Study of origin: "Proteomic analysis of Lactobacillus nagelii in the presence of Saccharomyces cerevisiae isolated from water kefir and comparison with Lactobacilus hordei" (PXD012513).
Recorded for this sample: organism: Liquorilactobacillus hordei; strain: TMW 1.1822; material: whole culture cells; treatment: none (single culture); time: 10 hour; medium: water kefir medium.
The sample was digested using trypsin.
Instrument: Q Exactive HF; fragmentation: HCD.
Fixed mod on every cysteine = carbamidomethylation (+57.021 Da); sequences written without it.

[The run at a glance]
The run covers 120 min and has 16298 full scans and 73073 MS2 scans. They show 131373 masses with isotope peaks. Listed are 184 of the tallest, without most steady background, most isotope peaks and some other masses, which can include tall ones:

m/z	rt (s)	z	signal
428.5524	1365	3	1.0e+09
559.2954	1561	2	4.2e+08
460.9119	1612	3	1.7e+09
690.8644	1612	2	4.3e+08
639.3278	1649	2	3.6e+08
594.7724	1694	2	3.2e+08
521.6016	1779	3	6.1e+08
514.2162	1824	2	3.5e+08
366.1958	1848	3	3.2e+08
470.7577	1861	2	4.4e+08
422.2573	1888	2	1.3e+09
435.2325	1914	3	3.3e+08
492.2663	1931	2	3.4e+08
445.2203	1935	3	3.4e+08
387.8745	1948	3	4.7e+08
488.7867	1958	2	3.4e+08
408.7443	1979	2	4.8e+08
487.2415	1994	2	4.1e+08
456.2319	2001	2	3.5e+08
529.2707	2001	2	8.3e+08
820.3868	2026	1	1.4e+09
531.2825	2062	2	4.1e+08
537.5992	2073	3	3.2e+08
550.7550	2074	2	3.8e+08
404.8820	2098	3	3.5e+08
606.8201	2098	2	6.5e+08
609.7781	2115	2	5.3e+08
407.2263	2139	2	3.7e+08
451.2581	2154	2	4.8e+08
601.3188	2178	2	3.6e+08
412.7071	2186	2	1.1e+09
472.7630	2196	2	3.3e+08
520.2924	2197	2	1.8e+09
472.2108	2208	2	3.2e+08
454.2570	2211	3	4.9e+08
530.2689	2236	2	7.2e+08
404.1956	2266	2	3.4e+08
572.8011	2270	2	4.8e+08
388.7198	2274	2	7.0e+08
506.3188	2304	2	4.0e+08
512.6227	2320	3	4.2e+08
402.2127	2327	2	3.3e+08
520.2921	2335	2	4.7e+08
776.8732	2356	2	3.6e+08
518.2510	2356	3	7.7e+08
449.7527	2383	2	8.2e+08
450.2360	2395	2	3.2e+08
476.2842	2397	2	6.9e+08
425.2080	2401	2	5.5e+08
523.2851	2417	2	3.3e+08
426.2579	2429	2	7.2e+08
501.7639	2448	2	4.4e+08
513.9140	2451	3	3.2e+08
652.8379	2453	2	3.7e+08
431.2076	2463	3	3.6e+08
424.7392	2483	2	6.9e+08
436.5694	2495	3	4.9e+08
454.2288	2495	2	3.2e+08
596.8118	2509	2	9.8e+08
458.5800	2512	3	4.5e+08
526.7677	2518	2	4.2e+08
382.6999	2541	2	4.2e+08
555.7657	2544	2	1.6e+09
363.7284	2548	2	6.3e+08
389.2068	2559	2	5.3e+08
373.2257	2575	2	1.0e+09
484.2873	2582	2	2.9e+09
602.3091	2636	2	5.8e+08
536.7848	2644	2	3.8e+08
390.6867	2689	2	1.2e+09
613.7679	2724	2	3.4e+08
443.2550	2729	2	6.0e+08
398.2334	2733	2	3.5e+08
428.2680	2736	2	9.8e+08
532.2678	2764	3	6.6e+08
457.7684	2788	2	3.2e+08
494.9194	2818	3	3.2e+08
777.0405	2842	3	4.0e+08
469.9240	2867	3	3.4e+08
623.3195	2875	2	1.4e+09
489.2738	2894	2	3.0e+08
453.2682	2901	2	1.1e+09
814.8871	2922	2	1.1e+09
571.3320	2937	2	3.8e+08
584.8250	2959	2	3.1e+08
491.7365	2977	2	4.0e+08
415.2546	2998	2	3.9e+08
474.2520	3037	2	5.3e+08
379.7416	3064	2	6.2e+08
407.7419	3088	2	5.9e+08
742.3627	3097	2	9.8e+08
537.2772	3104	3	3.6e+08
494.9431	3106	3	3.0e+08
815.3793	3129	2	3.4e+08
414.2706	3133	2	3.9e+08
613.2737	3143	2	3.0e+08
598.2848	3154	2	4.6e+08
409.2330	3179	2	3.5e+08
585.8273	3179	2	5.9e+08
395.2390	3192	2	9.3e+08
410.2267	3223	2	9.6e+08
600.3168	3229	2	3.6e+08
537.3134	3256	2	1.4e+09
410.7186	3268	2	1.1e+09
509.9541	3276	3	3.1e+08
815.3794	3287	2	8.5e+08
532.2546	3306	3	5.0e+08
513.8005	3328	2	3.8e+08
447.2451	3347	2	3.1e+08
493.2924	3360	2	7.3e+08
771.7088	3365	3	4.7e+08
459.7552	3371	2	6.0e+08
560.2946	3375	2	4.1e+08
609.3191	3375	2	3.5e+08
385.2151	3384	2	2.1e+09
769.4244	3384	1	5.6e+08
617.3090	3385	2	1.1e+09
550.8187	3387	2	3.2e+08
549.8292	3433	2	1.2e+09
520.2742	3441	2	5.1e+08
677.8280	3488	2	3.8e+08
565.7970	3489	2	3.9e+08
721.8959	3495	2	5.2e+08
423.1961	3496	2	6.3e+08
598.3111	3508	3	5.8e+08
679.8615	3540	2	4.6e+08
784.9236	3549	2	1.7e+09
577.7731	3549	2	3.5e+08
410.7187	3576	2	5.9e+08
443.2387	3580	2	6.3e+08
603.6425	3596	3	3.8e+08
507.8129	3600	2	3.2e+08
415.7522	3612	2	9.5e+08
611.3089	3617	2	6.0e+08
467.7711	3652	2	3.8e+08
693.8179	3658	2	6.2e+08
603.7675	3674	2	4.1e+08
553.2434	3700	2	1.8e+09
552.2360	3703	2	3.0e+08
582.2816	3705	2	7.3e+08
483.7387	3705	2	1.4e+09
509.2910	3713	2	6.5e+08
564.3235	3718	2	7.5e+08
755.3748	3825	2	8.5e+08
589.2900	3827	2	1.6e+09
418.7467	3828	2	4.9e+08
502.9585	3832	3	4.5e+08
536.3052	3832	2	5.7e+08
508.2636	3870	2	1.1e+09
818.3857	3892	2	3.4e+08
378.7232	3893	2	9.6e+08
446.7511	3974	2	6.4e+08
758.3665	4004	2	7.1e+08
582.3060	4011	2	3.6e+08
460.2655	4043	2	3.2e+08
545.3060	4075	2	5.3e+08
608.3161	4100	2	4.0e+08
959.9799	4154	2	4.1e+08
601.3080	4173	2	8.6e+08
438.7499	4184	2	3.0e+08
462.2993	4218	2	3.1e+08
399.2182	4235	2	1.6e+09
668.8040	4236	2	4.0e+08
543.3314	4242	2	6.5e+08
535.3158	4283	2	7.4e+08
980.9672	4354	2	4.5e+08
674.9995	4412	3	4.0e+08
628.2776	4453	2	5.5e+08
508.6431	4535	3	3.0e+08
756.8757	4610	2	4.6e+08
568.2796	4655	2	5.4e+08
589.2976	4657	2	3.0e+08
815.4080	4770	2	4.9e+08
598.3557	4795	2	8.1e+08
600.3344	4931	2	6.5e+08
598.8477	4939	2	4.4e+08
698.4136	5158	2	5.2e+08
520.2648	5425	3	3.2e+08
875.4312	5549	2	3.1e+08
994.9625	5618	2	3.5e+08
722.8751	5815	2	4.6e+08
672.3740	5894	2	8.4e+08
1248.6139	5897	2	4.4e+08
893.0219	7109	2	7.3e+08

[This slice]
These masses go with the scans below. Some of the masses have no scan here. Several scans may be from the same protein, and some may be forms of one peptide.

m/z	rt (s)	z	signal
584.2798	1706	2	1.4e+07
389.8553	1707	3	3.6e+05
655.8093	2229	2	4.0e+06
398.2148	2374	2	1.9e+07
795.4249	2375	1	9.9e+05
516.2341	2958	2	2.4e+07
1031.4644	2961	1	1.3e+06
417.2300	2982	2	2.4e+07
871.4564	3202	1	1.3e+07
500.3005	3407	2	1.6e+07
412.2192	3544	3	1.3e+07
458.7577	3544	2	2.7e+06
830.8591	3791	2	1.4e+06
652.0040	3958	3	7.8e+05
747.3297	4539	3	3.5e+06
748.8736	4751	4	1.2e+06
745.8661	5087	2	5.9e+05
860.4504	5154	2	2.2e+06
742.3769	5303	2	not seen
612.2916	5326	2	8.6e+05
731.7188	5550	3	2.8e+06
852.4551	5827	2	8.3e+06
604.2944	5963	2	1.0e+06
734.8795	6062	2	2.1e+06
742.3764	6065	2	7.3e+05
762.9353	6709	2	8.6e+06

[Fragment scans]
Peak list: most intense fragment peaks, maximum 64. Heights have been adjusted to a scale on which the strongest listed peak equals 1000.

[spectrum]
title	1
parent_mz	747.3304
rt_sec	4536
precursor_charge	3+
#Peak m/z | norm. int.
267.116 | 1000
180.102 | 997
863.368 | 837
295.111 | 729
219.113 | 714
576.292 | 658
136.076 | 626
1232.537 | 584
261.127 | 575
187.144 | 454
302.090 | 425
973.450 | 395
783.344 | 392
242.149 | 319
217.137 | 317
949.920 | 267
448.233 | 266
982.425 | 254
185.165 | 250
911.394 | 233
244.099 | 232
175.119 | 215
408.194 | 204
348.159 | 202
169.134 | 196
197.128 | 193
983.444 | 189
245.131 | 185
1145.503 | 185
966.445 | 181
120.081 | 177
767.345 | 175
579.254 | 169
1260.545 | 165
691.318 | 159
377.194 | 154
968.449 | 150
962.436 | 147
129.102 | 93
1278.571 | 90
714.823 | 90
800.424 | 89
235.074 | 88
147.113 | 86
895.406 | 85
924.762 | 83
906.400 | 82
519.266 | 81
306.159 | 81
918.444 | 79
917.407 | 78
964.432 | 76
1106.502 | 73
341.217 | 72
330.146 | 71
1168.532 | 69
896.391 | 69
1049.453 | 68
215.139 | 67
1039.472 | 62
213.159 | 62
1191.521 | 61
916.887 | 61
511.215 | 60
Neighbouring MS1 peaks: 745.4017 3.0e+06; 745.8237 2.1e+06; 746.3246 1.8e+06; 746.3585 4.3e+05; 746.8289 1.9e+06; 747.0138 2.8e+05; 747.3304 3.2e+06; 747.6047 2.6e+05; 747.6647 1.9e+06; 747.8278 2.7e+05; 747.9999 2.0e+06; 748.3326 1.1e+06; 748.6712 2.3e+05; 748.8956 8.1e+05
Peptide matches:
1) YMLVDGHGNFGSVDGDGAAAMR (confidence 0.99)
Source protein: DNA gyrase subunit A (gyrA, A0A3S6QLM6, Liquorilactobacillus hordei)
Fragment matches: 267.116 is a2 | 863.368 is y9 | 295.111 is b2 | 576.292 is y6 | 136.076 is imm. Y | 973.450 is y20(2+) | 217.137 is int(ML-28) | 448.233 is y4 | 185.165 is int(LV-28) | 175.119 is y1 | 408.194 is b3 | 245.131 is int(ML) | 120.081 is imm. F | 1260.545 is b12-18 | 691.318 is y7 | 377.194 is y3 | 962.436 is y10 | 519.266 is y5 | 306.159 is y2 | 964.432 is y20-18(2+) | 213.159 is int(LV) | 1191.521 is b11

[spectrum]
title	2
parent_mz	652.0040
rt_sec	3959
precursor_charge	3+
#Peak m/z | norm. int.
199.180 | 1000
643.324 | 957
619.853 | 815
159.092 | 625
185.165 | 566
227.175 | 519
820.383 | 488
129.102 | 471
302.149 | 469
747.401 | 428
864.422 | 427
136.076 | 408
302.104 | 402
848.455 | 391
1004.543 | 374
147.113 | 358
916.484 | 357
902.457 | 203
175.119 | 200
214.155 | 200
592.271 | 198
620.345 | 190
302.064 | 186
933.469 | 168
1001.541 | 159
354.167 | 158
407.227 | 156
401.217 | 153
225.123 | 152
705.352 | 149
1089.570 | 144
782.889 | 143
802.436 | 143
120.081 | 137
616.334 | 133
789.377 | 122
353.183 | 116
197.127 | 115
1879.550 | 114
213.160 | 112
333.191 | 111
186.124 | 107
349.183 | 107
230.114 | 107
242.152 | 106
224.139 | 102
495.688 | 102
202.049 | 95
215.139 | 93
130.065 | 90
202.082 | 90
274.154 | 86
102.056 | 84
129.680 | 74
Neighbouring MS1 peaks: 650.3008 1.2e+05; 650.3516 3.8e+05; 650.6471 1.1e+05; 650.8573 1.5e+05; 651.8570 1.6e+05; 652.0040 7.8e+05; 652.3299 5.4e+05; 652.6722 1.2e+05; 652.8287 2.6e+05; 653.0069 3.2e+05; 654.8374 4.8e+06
Peptide matches:
1) ILYGM[Oxidation]NELGVTPDKPYK (confidence 0.90)
Source protein: DNA gyrase subunit A (gyrA, A0A3S6QLM6, Liquorilactobacillus hordei)
Fragment matches: 199.180 is a2 | 227.175 is b2 | 129.102 is y1-18 | 747.401 is y6 | 864.422 is y15(2+) | 136.076 is imm. Y | 848.455 is y7 | 1004.543 is y9 | 147.113 is y1 | 407.227 is y3 | 782.889 is y14(2+) | 102.056 is imm. E
Likely also present: QLEIDLNESSR [z=2] - 175.119 is y1 | 242.152 is b2 | 349.183 is y3 | 592.271 is y5 | 705.352 is y6 | 820.383 is y7 | 933.469 is y8

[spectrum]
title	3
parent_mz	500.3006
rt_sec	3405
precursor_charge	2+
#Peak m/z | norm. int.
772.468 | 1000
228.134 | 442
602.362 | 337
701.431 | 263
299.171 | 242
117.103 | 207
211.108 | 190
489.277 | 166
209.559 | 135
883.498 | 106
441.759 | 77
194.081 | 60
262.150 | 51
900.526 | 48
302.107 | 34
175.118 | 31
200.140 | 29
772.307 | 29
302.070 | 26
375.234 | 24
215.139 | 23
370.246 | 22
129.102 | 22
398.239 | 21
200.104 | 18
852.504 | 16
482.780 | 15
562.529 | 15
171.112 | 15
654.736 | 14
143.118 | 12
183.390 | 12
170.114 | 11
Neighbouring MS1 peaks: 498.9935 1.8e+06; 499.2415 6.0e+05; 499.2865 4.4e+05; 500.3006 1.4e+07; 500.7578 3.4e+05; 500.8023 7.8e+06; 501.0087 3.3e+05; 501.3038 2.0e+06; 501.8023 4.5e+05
Peptide matches:
1) VQAVINISR (confidence 0.99)
Source protein: DNA gyrase subunit A (gyrA, A0A3S6QLM6, Liquorilactobacillus hordei)
Fragment matches: 772.468 is y7 | 228.134 is b2 | 602.362 is y5 | 701.431 is y6 | 299.171 is b3 | 211.108 is b2-17 | 489.277 is y4 | 883.498 is y8-17 | 441.759 is y8-18(2+) | 262.150 is y2 | 900.526 is y8 | 175.118 is y1 | 200.140 is a2 | 375.234 is y3 | 370.246 is a4 | 398.239 is b4 | 200.104 is int(QA) | 171.112 is int(AV) | 143.118 is int(AV-28)

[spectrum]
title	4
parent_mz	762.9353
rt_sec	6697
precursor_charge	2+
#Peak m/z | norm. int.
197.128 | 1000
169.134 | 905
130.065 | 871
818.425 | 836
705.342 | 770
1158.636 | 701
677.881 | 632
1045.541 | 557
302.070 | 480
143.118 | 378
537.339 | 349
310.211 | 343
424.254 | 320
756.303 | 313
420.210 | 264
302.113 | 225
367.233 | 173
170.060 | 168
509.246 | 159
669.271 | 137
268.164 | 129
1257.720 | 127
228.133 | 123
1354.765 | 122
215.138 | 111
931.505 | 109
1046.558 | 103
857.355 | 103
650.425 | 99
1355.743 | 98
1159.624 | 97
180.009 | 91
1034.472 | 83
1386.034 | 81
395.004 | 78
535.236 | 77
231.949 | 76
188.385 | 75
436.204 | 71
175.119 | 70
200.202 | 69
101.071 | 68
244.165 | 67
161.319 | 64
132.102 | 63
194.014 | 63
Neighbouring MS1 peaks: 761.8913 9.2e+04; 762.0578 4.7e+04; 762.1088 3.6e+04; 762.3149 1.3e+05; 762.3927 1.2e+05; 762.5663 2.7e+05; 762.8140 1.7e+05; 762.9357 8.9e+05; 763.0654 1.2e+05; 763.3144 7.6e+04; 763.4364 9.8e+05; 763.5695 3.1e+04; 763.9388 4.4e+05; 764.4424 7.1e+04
Peptide matches:
1) GIPVINLLGIDSGEK (confidence 0.99)
Source protein: DNA gyrase subunit A (gyrA, A0A3S6QLM6, Liquorilactobacillus hordei)
Fragment matches: 197.128 is int(PV) | 169.134 is int(PV-28) | 818.425 is y8 | 705.342 is y7 | 1158.636 is y11 | 677.881 is y13(2+) | 1045.541 is y10 | 143.118 is a2 | 537.339 is int(PVINL) | 310.211 is int(IPV) | 424.254 is int(PVIN) | 420.210 is y4 | 367.233 is b4 | 268.164 is b3 | 1257.720 is y12 | 228.133 is int(IN) | 1354.765 is y13 | 931.505 is y9 | 650.425 is int(PVINLL) | 535.236 is y5

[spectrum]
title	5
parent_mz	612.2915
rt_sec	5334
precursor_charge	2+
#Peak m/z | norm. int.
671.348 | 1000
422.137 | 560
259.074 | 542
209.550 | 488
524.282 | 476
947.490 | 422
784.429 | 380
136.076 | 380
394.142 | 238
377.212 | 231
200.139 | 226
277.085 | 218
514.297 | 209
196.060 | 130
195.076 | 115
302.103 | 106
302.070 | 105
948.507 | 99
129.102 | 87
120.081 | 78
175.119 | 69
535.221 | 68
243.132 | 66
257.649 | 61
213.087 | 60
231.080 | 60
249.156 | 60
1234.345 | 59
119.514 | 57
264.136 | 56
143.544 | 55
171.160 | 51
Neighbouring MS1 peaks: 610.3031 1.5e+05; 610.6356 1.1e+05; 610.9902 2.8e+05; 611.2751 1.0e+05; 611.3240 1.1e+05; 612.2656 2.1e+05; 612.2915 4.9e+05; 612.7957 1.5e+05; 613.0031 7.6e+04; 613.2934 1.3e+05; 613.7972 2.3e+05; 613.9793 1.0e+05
Peptide matches:
1) EM[Oxidation]YLFFTTR (confidence 0.99)
Source protein: DNA gyrase subunit A (gyrA, A0A3S6QLM6, Liquorilactobacillus hordei)
Fragment matches: 671.348 is y5 | 422.137 is b3-18 | 259.074 is b2-18 | 524.282 is y4 | 947.490 is y7 | 784.429 is y6 | 136.076 is imm. Y | 377.212 is y3 | 277.085 is b2 | 120.081 is imm. F | 175.119 is y1 | 535.221 is b4-18 | 213.087 is b2-64

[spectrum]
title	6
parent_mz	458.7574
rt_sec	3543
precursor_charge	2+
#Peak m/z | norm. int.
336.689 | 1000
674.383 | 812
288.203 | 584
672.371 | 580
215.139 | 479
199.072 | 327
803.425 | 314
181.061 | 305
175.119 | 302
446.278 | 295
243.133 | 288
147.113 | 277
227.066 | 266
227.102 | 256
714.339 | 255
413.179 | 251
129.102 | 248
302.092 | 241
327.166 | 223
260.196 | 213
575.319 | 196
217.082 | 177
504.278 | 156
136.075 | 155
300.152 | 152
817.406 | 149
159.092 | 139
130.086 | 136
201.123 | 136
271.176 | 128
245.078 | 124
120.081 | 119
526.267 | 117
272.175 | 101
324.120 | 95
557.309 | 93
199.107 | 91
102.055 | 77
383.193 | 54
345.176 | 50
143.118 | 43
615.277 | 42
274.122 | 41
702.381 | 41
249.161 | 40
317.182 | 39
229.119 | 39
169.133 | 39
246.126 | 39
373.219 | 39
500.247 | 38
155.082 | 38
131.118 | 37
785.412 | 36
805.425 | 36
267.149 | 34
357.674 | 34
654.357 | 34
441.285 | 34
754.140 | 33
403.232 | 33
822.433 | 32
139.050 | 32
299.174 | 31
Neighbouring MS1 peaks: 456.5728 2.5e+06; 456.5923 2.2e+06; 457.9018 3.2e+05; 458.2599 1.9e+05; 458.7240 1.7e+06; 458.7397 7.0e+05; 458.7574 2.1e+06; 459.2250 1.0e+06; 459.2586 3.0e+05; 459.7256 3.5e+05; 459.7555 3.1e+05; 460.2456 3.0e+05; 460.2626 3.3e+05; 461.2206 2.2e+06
Peptide matches:
1) IEGITDIR (confidence 0.99)
Source protein: DNA gyrase subunit A (gyrA, A0A3S6QLM6, Liquorilactobacillus hordei)
Fragment matches: 674.383 is y6 | 288.203 is y2 | 215.139 is a2 | 803.425 is y7 | 175.119 is y1 | 243.133 is b2 | 504.278 is y4 | 300.152 is b3 | 271.176 is y2-17 | 102.055 is imm. E | 785.412 is y7-18 | 403.232 is y3

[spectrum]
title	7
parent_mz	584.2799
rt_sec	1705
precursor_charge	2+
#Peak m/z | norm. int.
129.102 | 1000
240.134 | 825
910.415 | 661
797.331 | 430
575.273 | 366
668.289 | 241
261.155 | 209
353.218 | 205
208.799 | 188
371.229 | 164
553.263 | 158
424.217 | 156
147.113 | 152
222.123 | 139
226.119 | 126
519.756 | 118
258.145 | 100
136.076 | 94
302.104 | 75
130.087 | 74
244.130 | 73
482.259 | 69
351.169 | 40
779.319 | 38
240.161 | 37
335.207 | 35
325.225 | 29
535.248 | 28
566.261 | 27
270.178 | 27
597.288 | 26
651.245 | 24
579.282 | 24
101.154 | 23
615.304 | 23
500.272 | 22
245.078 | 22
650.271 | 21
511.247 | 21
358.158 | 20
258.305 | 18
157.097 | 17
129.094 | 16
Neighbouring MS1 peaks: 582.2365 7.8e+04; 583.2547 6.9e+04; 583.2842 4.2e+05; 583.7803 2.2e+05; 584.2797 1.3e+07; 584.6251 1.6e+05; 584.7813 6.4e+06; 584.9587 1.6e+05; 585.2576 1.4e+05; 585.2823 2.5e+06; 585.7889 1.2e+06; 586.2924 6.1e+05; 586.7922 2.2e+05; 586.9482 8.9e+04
Peptide matches:
1) EKIEDEYNK (confidence 0.99)
Source protein: DNA gyrase subunit A (gyrA, A0A3S6QLM6, Liquorilactobacillus hordei)
Fragment matches: 129.102 is y1-18 | 240.134 is b2-18 | 910.415 is y7 | 797.331 is y6 | 575.273 is p-18(2+) | 668.289 is y5 | 261.155 is y2 | 353.218 is b3-18 | 371.229 is b3 | 553.263 is y4 | 424.217 is y3 | 147.113 is y1 | 519.756 is y8(2+) | 258.145 is b2 | 136.076 is imm. Y | 130.087 is y1-17 | 244.130 is y2-17 | 482.259 is b4-18 | 779.319 is y6-18 | 535.248 is y4-18 | 597.288 is b5-18 | 615.304 is b5 | 500.272 is b4 | 245.078 is int(ED) | 511.247 is y8-17(2+)

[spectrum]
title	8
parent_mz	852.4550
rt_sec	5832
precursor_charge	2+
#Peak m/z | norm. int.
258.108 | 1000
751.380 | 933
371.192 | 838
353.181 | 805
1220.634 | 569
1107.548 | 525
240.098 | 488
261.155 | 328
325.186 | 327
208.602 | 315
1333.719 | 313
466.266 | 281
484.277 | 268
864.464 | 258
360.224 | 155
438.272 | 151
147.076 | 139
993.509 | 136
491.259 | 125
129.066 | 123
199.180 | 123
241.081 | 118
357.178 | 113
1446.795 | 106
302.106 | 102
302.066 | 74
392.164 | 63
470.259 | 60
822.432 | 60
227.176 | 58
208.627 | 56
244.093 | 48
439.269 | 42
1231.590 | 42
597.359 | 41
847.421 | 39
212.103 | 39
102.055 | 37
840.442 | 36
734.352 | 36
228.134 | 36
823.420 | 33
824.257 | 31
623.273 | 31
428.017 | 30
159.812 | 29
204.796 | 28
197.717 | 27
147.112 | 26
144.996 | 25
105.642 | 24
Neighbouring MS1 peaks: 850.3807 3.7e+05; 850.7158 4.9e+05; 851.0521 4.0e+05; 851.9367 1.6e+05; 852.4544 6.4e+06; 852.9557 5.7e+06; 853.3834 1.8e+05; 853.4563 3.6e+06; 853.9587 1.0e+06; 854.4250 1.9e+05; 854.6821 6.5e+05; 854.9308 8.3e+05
Peptide matches:
1) EQIIINELPYMVNK (confidence 0.99)
Source protein: DNA gyrase subunit A (gyrA, A0A3S6QLM6, Liquorilactobacillus hordei)
Fragment matches: 258.108 is b2 | 751.380 is y6 | 371.192 is b3 | 353.181 is b3-18 | 1220.634 is y10 | 1107.548 is y9 | 240.098 is b2-18 | 261.155 is y2 | 1333.719 is y11 | 466.266 is b4-18 | 484.277 is b4 | 864.464 is y7 | 360.224 is y3 | 993.509 is y8 | 491.259 is y4 | 199.180 is int(II-28) | 241.081 is b2-17 | 357.178 is int(INE) | 1446.795 is y12 | 392.164 is int(PYM) | 470.259 is int(IINE) | 822.432 is b7-18 | 227.176 is int(II) | 244.093 is int(NE) | 597.359 is b5 | 102.055 is a1 | 840.442 is b7 | 734.352 is y6-17 | 228.134 is int(IN) | 823.420 is b7-17 | 147.112 is y1

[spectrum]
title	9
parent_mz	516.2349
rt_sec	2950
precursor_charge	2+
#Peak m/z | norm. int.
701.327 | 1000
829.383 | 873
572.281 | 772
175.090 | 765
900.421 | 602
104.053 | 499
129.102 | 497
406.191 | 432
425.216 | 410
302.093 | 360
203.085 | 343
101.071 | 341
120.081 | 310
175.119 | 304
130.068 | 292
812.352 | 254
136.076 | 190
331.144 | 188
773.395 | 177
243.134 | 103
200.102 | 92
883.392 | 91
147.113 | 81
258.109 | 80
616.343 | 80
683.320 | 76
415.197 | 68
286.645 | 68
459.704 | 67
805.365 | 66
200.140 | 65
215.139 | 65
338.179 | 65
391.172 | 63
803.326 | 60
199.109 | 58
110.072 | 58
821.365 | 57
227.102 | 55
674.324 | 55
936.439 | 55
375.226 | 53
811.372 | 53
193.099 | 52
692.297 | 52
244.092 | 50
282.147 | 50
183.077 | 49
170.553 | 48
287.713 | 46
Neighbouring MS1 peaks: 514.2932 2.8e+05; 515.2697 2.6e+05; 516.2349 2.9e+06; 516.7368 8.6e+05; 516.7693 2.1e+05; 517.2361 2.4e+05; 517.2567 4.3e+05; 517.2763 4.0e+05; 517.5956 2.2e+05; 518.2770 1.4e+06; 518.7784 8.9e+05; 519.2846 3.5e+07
Peptide matches:
1) MAQEFSYR (confidence 0.99)
Source protein: DNA gyrase subunit A (gyrA, A0A3S6QLM6, Liquorilactobacillus hordei)
Fragment matches: 701.327 is y5 | 829.383 is y6 | 572.281 is y4 | 175.090 is a2 | 900.421 is y7 | 104.053 is imm. M | 406.191 is y6-18(2+) | 425.216 is y3 | 203.085 is b2 | 101.071 is imm. Q | 120.081 is imm. F | 175.119 is y1 | 812.352 is y6-17 | 136.076 is imm. Y | 331.144 is b3 | 200.102 is int(AQ) | 883.392 is y7-17 | 258.109 is int(QE) | 683.320 is y5-18 | 415.197 is y6(2+) | 286.645 is y4(2+) | 338.179 is y2 | 811.372 is y6-18

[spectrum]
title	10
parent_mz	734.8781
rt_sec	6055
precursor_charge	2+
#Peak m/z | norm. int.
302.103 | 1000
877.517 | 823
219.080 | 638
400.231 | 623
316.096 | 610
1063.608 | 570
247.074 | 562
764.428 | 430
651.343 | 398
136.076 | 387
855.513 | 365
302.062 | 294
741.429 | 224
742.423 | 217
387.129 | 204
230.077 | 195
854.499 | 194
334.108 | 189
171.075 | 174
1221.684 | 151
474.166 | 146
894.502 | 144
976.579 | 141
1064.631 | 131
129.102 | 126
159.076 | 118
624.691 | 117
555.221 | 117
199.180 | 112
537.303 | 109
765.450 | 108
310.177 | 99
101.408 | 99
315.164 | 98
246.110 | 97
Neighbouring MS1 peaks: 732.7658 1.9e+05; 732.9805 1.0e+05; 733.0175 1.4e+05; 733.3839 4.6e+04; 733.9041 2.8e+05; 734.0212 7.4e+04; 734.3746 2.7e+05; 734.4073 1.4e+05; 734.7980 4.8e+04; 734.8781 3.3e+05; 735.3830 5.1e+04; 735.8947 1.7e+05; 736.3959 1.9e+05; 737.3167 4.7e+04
Peptide matches:
1) DMSASVILNNLYK picked at isotope +1 (confidence 0.99)
Source protein: DNA gyrase subunit A (gyrA, A0A3S6QLM6, Liquorilactobacillus hordei)
Fragment matches: 877.517 is y7 | 219.080 is a2 | 316.096 is b3-18 | 1063.608 is y9 | 247.074 is b2 | 764.428 is y6 | 651.343 is y5 | 136.076 is imm. Y | 387.129 is b4-18 | 334.108 is b3 | 1221.684 is y11 | 474.166 is b5-18 | 976.579 is y8 | 129.102 is y1-18 | 159.076 is int(SA) | 537.303 is y4 | 310.177 is y2 | 246.110 is int(SAS)

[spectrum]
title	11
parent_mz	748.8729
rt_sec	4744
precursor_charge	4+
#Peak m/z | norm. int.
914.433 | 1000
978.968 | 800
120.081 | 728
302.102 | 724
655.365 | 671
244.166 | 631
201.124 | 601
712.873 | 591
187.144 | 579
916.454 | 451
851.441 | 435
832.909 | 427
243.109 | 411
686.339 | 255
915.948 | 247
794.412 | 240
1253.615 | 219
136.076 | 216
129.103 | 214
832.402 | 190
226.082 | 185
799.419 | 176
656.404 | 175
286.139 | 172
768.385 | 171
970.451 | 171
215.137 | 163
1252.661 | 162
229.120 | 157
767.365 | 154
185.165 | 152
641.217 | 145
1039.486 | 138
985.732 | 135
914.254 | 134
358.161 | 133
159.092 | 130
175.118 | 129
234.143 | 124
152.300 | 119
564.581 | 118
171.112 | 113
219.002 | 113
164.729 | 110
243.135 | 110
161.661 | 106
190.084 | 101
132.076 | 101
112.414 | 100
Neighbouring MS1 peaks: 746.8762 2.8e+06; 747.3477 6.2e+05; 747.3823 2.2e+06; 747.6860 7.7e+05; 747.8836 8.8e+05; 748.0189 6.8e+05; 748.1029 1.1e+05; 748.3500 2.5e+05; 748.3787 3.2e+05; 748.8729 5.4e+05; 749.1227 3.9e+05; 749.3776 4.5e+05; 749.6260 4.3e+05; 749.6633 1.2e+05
Peptide matches:
1) DINKNTIDFTENYDGSEREPVVLPAR (confidence 0.90)
Source protein: DNA gyrase subunit A (gyrA, A0A3S6QLM6, Liquorilactobacillus hordei)
Fragment matches: 120.081 is imm. F | 655.365 is y12(2+) | 201.124 is a2 | 712.873 is y13(2+) | 916.454 is b24(3+) | 851.441 is y15(2+) | 686.339 is b6 | 915.948 is y16(2+) | 794.412 is y14(2+) | 136.076 is imm. Y | 799.419 is b7 | 229.120 is b2 | 175.118 is y1

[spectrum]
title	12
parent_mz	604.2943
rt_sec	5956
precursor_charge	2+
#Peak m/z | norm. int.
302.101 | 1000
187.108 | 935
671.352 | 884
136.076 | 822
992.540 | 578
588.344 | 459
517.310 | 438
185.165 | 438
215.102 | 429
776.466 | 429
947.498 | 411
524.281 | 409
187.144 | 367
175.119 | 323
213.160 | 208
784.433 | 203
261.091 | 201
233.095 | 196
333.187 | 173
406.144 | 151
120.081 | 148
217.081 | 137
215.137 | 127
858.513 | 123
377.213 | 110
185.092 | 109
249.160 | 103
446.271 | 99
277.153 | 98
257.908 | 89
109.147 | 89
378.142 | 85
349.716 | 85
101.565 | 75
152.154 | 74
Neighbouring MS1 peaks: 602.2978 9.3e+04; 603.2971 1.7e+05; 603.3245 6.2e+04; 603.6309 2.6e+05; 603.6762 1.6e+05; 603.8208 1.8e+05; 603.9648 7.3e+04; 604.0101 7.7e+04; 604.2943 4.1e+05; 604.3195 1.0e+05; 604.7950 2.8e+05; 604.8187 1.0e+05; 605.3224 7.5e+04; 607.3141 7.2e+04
Relative to scan 5, this peptide measures about 15.99 Da lighter. The peaks in common include that scan's y1, y3, y4, y5, y6 and y7. Shifted by that mass: that scan's b2 to 261.091.
Peptide matches:
1) EMYLFFTTR (confidence 0.99)
Source protein: DNA gyrase subunit A (gyrA, A0A3S6QLM6, Liquorilactobacillus hordei)
Fragment matches: 671.352 is y5 | 136.076 is imm. Y | 947.498 is y7 | 524.281 is y4 | 175.119 is y1 | 784.433 is y6 | 261.091 is b2 | 233.095 is a2 | 406.144 is b3-18 | 120.081 is imm. F | 377.213 is y3

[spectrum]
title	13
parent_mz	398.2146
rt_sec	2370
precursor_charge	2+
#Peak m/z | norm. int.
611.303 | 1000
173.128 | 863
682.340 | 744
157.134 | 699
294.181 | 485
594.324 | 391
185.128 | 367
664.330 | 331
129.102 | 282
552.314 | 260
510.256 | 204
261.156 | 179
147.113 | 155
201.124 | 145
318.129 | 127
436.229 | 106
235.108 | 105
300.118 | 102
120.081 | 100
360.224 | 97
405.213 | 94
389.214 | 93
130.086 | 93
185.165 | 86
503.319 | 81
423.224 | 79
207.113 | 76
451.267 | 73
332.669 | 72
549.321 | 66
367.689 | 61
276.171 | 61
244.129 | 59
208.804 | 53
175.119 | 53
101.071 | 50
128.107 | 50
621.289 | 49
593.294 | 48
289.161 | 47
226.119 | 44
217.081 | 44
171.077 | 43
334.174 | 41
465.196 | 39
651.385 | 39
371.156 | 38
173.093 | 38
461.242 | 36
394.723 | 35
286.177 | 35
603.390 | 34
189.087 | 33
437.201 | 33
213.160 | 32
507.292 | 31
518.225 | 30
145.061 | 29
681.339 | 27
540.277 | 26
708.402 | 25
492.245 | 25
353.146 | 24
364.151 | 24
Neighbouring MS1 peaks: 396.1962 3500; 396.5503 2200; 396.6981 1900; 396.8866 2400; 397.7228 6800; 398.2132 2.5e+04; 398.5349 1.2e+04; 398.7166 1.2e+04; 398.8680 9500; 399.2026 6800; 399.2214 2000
Peptide matches:
1) LATSEFK (confidence 0.99)
Source protein: DNA gyrase subunit A (gyrA, A0A3S6QLM6, Liquorilactobacillus hordei)
Fragment matches: 611.303 is y5 | 682.340 is y6 | 157.134 is a2 | 294.181 is y2 | 185.128 is b2 | 664.330 is y6-18 | 129.102 is y1-18 | 510.256 is y4 | 147.113 is y1 | 318.129 is int(TSE) | 300.118 is int(TSE-18) | 120.081 is imm. F | 405.213 is y3-18 | 389.214 is p-18(2+) | 130.086 is y1-17 | 423.224 is y3 | 332.669 is y6-18(2+) | 276.171 is y2-18 | 593.294 is y5-18 | 217.081 is int(SE) | 171.077 is int(TS-18) | 465.196 is int(TSEF) | 173.093 is int(AT) | 286.177 is b3 | 189.087 is int(TS) | 492.245 is y4-18 | 364.151 is int(SEF)

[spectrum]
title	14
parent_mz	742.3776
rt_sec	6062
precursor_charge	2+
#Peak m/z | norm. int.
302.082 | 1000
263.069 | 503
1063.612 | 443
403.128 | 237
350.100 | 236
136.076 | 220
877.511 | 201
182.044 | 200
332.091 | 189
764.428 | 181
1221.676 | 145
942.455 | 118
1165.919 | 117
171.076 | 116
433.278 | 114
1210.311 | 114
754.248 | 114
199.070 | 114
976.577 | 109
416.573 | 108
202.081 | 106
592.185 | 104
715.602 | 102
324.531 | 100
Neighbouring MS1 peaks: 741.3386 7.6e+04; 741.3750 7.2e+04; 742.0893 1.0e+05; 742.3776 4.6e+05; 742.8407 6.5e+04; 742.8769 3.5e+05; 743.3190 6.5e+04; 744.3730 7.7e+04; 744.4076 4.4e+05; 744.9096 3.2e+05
Peptide matches:
1) DM[Oxidation]SASVILNNLYK (confidence 0.99)
Source protein: DNA gyrase subunit A (gyrA, A0A3S6QLM6, Liquorilactobacillus hordei)
Fragment matches: 263.069 is b2 | 1063.612 is y9 | 403.128 is b4-18 | 350.100 is b3 | 136.076 is imm. Y | 877.511 is y7 | 332.091 is b3-18 | 764.428 is y6 | 1221.676 is y11 | 199.070 is b2-64 | 976.577 is y8

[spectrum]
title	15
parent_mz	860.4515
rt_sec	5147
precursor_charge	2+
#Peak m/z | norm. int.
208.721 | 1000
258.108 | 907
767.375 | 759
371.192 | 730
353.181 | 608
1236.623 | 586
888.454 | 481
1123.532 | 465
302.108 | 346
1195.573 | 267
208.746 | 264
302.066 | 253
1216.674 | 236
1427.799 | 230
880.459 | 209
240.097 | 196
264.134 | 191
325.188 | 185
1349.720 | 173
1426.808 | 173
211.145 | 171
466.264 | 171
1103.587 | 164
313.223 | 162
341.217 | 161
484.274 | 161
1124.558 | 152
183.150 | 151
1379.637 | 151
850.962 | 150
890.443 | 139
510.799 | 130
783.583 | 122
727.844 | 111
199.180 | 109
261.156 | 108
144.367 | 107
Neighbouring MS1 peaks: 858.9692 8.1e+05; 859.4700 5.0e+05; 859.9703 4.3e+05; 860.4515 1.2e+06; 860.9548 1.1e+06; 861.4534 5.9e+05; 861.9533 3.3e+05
Against scan 8, this peptide measures about 15.99 Da heavier. The peaks in common include scan 8's b2, b3, b4 and y2. Shifted by that mass: that scan's y6 to 767.375, y7 to 880.459, y9 to 1123.532, y10 to 1236.623, y11 to 1349.720.
Peptide matches:
1) EQIIINELPYM[Oxidation]VNK (confidence 0.99)
Source protein: DNA gyrase subunit A (gyrA, A0A3S6QLM6, Liquorilactobacillus hordei)
Fragment matches: 258.108 is b2 | 767.375 is y6 | 371.192 is b3 | 353.181 is b3-18 | 1236.623 is y10 | 1123.532 is y9 | 880.459 is y7 | 240.097 is b2-18 | 1349.720 is y11 | 211.145 is int(LP) | 466.264 is b4-18 | 341.217 is int(IIN) | 484.274 is b4 | 183.150 is int(LP-28) | 261.156 is y2

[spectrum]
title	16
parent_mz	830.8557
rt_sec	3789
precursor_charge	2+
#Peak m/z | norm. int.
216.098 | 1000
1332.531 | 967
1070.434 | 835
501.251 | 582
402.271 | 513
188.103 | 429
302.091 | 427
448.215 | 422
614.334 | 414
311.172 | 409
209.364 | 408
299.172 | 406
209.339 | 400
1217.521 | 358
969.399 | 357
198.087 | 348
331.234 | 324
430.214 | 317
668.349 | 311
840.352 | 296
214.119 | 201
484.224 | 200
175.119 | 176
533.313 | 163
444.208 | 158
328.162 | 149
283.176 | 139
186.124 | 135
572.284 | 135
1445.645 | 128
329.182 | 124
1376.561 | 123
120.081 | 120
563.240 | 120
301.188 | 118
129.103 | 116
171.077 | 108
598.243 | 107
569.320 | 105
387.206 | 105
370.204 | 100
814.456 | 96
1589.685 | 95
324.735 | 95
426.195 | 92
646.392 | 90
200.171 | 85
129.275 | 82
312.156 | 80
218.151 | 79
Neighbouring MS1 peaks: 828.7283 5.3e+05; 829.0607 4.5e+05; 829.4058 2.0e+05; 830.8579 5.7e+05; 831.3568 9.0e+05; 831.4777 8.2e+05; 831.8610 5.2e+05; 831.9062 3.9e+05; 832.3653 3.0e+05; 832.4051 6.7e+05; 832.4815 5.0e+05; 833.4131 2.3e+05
Peptide matches:
1) NTIDFTENYDGSER (confidence 0.99)
Source protein: DNA gyrase subunit A (gyrA, A0A3S6QLM6, Liquorilactobacillus hordei)
Fragment matches: 216.098 is b2 | 1332.531 is y11 | 1070.434 is y9 | 188.103 is a2 | 448.215 is y4 | 311.172 is b3-18 | 1217.521 is y10 | 969.399 is y8 | 198.087 is b2-18 | 840.352 is y7 | 175.119 is y1 | 444.208 is b4 | 1445.645 is y12 | 329.182 is b3 | 120.081 is imm. F | 563.240 is y5 | 301.188 is a3 | 426.195 is b4-18 | 312.156 is b3-17

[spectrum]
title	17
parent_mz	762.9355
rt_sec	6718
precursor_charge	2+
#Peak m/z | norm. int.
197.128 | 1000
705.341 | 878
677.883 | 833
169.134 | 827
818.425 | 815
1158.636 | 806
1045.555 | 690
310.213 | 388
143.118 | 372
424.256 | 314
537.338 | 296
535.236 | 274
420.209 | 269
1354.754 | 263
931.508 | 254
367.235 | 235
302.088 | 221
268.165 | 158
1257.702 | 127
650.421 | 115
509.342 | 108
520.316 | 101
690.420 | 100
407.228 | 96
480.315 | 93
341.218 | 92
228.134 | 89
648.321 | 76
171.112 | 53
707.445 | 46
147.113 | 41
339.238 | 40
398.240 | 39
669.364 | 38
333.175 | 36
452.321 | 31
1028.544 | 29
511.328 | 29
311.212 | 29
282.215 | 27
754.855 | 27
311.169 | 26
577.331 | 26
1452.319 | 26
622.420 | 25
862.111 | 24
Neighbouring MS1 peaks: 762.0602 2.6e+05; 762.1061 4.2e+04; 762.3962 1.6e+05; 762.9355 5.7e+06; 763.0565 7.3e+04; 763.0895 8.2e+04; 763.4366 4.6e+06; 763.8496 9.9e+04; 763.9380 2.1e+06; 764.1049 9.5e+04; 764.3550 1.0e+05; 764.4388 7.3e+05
The same precursor as scan 4 and at about the same time. The peaks in common include scan 4's y7, y8, y9, y10, y11, y12, y13 and y13(2+).
Peptide matches:
1) GIPVINLLGIDSGEK (confidence 0.99)
Source protein: DNA gyrase subunit A (gyrA, A0A3S6QLM6, Liquorilactobacillus hordei)
Fragment matches: 197.128 is int(PV) | 705.341 is y7 | 677.883 is y13(2+) | 169.134 is int(PV-28) | 818.425 is y8 | 1158.636 is y11 | 1045.555 is y10 | 310.213 is int(IPV) | 143.118 is a2 | 424.256 is int(PVIN) | 537.338 is int(PVINL) | 535.236 is y5 | 420.209 is y4 | 1354.754 is y13 | 931.508 is y9 | 367.235 is b4 | 268.165 is b3 | 1257.702 is y12 | 650.421 is int(PVINLL) | 690.420 is b7-17 | 480.315 is b5 | 341.218 is int(INL) | 228.134 is int(IN) | 648.321 is y6 | 171.112 is b2 | 707.445 is b7 | 147.113 is y1 | 339.238 is a4 | 398.240 is int(NLLG) | 669.364 is y13-17(2+) | 333.175 is y3 | 452.321 is a5 | 577.331 is b6-17

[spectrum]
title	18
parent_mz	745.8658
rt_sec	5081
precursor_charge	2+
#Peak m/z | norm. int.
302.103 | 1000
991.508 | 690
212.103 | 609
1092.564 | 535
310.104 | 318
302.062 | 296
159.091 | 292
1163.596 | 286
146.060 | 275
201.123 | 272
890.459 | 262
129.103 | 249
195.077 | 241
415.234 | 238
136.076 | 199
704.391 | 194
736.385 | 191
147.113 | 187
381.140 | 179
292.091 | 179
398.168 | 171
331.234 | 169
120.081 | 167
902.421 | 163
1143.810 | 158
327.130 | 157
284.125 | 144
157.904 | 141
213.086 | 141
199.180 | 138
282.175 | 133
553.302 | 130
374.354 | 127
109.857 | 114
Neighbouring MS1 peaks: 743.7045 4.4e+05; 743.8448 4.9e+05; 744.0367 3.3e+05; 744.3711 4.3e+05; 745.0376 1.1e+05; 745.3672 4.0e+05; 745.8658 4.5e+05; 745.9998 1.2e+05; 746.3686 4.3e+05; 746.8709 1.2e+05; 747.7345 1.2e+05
Peptide matches:
1) NPDATTADLMEAIK picked at isotope +1 (confidence 0.99)
Source protein: DNA gyrase subunit A (gyrA, A0A3S6QLM6, Liquorilactobacillus hordei)
Fragment matches: 991.508 is y9 | 212.103 is b2 | 1092.564 is y10 | 310.104 is b3-17 | 1163.596 is y11 | 890.459 is y8 | 129.103 is y1-18 | 195.077 is b2-17 | 147.113 is y1 | 381.140 is b4-17 | 398.168 is b4 | 331.234 is y3 | 327.130 is b3 | 284.125 is int(PDA) | 213.086 is int(PD)

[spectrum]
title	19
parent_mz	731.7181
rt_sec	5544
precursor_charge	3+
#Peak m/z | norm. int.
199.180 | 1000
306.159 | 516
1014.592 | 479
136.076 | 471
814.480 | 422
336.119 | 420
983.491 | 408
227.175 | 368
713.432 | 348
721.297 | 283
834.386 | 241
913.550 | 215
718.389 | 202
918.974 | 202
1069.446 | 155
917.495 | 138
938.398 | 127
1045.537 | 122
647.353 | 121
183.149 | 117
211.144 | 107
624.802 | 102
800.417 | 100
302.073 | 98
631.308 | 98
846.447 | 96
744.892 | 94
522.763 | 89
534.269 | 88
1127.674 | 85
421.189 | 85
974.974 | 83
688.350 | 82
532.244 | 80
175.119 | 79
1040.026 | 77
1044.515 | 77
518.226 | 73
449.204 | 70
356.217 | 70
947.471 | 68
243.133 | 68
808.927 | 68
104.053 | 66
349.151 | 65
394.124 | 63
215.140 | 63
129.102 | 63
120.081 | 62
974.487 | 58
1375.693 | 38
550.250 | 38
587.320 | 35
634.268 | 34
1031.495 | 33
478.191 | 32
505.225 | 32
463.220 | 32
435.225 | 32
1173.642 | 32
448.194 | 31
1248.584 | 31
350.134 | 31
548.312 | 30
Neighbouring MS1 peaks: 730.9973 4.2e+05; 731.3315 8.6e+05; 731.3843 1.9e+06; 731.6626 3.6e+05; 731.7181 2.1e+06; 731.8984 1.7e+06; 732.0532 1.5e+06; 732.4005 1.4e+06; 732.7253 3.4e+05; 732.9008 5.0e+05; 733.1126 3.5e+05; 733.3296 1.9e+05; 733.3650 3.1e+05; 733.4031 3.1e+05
Peptide matches:
1) LIEGYQLSDKQAQAILDMR picked at isotope +1 (confidence 0.99)
Source protein: DNA gyrase subunit A (gyrA, A0A3S6QLM6, Liquorilactobacillus hordei)
Fragment matches: 199.180 is a2 | 306.159 is y2 | 136.076 is imm. Y | 983.491 is y17(2+) | 227.175 is b2 | 718.389 is y6 | 918.974 is y16(2+) | 917.495 is y8 | 1045.537 is y9 | 647.353 is y5 | 800.417 is b7-17 | 846.447 is y7 | 744.892 is y13(2+) | 534.269 is y4 | 421.189 is y3 | 974.974 is y17-17(2+) | 688.350 is y12(2+) | 175.119 is y1 | 1040.026 is y18(2+) | 356.217 is b3 | 243.133 is int(IE) | 808.927 is y14(2+) | 104.053 is imm. M | 349.151 is int(GYQ) | 215.140 is int(IE-28) | 974.487 is y17-18(2+) | 1375.693 is y12 | 587.320 is y10(2+) | 478.191 is int(EGYQ) | 463.220 is int(IEGY) | 1173.642 is y10 | 350.134 is int(EGY)

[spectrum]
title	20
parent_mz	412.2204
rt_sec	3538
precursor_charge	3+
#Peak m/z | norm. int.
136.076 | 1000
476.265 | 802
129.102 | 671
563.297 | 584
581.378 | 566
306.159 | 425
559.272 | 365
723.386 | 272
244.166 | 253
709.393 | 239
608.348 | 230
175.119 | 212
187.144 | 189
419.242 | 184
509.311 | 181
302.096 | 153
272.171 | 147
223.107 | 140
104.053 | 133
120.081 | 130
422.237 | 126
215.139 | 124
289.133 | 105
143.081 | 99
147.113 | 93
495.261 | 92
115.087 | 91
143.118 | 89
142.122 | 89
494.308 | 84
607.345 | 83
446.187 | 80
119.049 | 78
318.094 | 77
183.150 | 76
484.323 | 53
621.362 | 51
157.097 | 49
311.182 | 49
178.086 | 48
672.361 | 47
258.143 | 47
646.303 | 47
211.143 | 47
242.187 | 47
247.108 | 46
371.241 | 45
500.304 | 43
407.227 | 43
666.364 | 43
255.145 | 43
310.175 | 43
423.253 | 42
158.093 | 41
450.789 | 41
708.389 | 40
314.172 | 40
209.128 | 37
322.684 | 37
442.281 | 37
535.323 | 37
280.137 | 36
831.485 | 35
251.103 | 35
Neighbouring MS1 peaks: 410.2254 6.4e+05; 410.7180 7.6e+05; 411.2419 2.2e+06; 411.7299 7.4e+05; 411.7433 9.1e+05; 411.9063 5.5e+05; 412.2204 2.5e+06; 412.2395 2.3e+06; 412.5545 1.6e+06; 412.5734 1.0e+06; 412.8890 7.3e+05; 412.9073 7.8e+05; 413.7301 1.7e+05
Peptide matches:
1) IKDSDLSGIMR (confidence 0.98)
Source protein: DNA gyrase subunit A (gyrA, A0A3S6QLM6, Liquorilactobacillus hordei)
Fragment matches: 476.265 is y4 | 563.297 is y5 | 306.159 is y2 | 559.272 is b5 | 175.119 is y1 | 419.242 is y3 | 104.053 is imm. M | 289.133 is y2-17 | 446.187 is int(KDSD) | 318.094 is int(DSD) | 672.361 is b6 | 258.143 is int(LSG) | 242.187 is b2 | 158.093 is y1-17 | 280.137 is b5(2+)
Likely also present: VGMIFQK [z=2] - 147.113 is y1 | 157.097 is b2 | 422.237 is y3 | 535.323 is y4 | 666.364 is y5 | 723.386 is y6

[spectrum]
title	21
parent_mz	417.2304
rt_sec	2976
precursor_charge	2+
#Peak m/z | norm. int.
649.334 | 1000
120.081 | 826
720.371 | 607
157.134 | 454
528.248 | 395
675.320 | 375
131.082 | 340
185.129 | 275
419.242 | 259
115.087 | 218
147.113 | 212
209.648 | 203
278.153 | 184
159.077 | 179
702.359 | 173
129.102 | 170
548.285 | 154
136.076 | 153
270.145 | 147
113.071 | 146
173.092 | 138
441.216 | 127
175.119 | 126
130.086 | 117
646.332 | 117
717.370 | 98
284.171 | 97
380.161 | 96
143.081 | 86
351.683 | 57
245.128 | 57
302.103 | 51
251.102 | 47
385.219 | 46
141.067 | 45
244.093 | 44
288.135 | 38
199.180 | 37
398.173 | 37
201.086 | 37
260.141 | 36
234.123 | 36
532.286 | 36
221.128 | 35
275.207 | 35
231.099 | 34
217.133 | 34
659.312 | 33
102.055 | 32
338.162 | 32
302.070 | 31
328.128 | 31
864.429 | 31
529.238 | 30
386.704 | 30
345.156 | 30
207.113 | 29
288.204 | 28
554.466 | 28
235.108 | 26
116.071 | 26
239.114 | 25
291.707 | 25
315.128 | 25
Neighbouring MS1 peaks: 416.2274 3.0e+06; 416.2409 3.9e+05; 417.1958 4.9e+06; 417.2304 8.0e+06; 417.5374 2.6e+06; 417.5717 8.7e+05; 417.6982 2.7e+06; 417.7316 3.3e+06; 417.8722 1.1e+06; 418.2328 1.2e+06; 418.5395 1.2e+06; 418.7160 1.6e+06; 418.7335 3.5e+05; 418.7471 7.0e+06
Peptide matches:
1) IATEMLR (confidence 0.99)
Source protein: DNA gyrase subunit A (gyrA, A0A3S6QLM6, Liquorilactobacillus hordei)
Fragment matches: 649.334 is y5 | 720.371 is y6 | 157.134 is a2 | 528.248 is b5-18 | 185.129 is b2 | 419.242 is y3 | 702.359 is y6-18 | 548.285 is y4 | 173.092 is int(AT) | 175.119 is y1 | 351.683 is y6-18(2+) | 231.099 is int(TE) | 102.055 is imm. E | 288.204 is y2
Likely also present: AAENFANFTHK [z=3] - 143.081 is b2 | 147.113 is y1 | 284.171 is y2 | 385.219 is y3 | 532.286 is y4 | 646.332 is y5 | 717.370 is y6

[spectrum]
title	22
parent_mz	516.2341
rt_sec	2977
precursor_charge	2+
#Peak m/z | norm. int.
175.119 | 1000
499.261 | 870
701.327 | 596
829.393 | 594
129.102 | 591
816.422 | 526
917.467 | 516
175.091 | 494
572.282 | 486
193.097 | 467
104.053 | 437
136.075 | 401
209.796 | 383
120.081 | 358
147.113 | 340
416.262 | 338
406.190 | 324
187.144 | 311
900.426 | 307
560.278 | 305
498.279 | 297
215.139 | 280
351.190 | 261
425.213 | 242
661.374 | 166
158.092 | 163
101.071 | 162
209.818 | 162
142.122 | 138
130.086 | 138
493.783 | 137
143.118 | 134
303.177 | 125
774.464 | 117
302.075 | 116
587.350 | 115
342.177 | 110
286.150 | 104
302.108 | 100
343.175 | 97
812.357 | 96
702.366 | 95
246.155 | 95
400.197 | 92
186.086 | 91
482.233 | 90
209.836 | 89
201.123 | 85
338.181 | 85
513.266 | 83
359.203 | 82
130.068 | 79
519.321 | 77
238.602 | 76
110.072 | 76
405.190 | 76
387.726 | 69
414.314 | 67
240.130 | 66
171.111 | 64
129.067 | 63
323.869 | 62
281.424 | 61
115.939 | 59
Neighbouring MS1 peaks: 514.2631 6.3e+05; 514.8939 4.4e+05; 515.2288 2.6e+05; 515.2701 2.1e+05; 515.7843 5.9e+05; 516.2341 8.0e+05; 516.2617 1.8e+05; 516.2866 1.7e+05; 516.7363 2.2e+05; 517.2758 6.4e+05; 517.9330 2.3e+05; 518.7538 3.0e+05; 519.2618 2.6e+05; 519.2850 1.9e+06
The same precursor as scan 9 and at about the same time. The peaks in common include scan 9's y1, y2, y3, y4, y5, y6 and y7.
Peptide matches:
1) MAQEFSYR (confidence 0.99)
Source protein: DNA gyrase subunit A (gyrA, A0A3S6QLM6, Liquorilactobacillus hordei)
Fragment matches: 175.119 is y1 | 701.327 is y5 | 829.393 is y6 | 175.091 is a2 | 572.282 is y4 | 104.053 is imm. M | 136.075 is imm. Y | 120.081 is imm. F | 406.190 is y6-18(2+) | 900.426 is y7 | 425.213 is y3 | 158.092 is y1-17 | 101.071 is imm. Q | 812.357 is y6-17 | 338.181 is y2

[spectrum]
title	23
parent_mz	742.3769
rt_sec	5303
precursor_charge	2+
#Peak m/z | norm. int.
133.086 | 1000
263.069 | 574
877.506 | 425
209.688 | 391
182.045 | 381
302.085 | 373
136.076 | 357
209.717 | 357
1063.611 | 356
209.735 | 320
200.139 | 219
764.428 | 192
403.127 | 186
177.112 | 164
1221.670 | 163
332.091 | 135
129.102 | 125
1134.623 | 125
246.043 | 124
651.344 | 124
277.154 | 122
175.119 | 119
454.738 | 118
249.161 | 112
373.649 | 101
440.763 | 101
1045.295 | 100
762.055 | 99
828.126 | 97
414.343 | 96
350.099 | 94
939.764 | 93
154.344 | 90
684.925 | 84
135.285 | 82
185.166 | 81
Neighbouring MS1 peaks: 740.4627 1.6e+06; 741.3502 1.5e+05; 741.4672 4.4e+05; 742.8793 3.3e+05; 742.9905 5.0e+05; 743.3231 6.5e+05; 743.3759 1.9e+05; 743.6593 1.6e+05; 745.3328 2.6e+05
Same precursor as scan 14, but 13 min earlier. Recurring here: that scan's b2, b3, y6, y7, y9 and y11.
Peptide matches:
1) DM[Oxidation]SASVILNNLYK (confidence 0.99)
Source protein: DNA gyrase subunit A (gyrA, A0A3S6QLM6, Liquorilactobacillus hordei)
Fragment matches: 263.069 is b2 | 877.506 is y7 | 136.076 is imm. Y | 1063.611 is y9 | 764.428 is y6 | 403.127 is b4-18 | 1221.670 is y11 | 332.091 is b3-18 | 129.102 is y1-18 | 651.344 is y5 | 350.099 is b3

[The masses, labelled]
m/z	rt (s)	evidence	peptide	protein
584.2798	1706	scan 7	EKIEDEYNK	gyrA
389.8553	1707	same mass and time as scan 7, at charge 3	EKIEDEYNK	gyrA
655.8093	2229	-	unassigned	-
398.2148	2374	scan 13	LATSEFK	gyrA
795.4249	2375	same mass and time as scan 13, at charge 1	LATSEFK	gyrA
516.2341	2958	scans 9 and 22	MAQEFSYR	gyrA
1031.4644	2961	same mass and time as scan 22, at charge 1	MAQEFSYR	gyrA
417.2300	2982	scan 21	IATEMLR	gyrA
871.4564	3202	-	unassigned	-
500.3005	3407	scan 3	VQAVINISR	gyrA
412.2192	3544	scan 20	IKDSDLSGIMR	gyrA
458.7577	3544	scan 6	IEGITDIR	gyrA
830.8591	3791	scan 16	NTIDFTENYDGSER	gyrA
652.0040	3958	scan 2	ILYGM[Oxidation]NELGVTPDKPYK	gyrA
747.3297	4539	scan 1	YMLVDGHGNFGSVDGDGAAAMR	gyrA
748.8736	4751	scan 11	DINKNTIDFTENYDGSEREPVVLPAR	gyrA
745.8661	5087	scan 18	NPDATTADLMEAIK picked at isotope +1	gyrA
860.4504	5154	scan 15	EQIIINELPYM[Oxidation]VNK	gyrA
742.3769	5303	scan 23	DM[Oxidation]SASVILNNLYK	gyrA
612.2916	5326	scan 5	EM[Oxidation]YLFFTTR	gyrA
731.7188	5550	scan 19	LIEGYQLSDKQAQAILDMR picked at isotope +1	gyrA
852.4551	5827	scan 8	EQIIINELPYMVNK	gyrA
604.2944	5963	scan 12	EMYLFFTTR	gyrA
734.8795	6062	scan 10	DMSASVILNNLYK picked at isotope +1	gyrA
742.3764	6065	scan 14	DM[Oxidation]SASVILNNLYK	gyrA
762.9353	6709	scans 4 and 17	GIPVINLLGIDSGEK	gyrA

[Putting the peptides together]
- Scans 1, 2, 3, 4, 5, 6, 7, 8, 9, 10, 11, 12, 13, 14, 15, 16, 17, 18, 19, 20, 21, 22 and 23: 17 peptides of DNA gyrase subunit A (gyrA, A0A3S6QLM6, Liquorilactobacillus hordei). These scans cover residues 8-18, 48-64, 92-121, 130-162, 200-213, 256-269, 285-292, 309-321, 409-427, 437-445, 518-524, 582-605 and 611-619 of its 822 residues.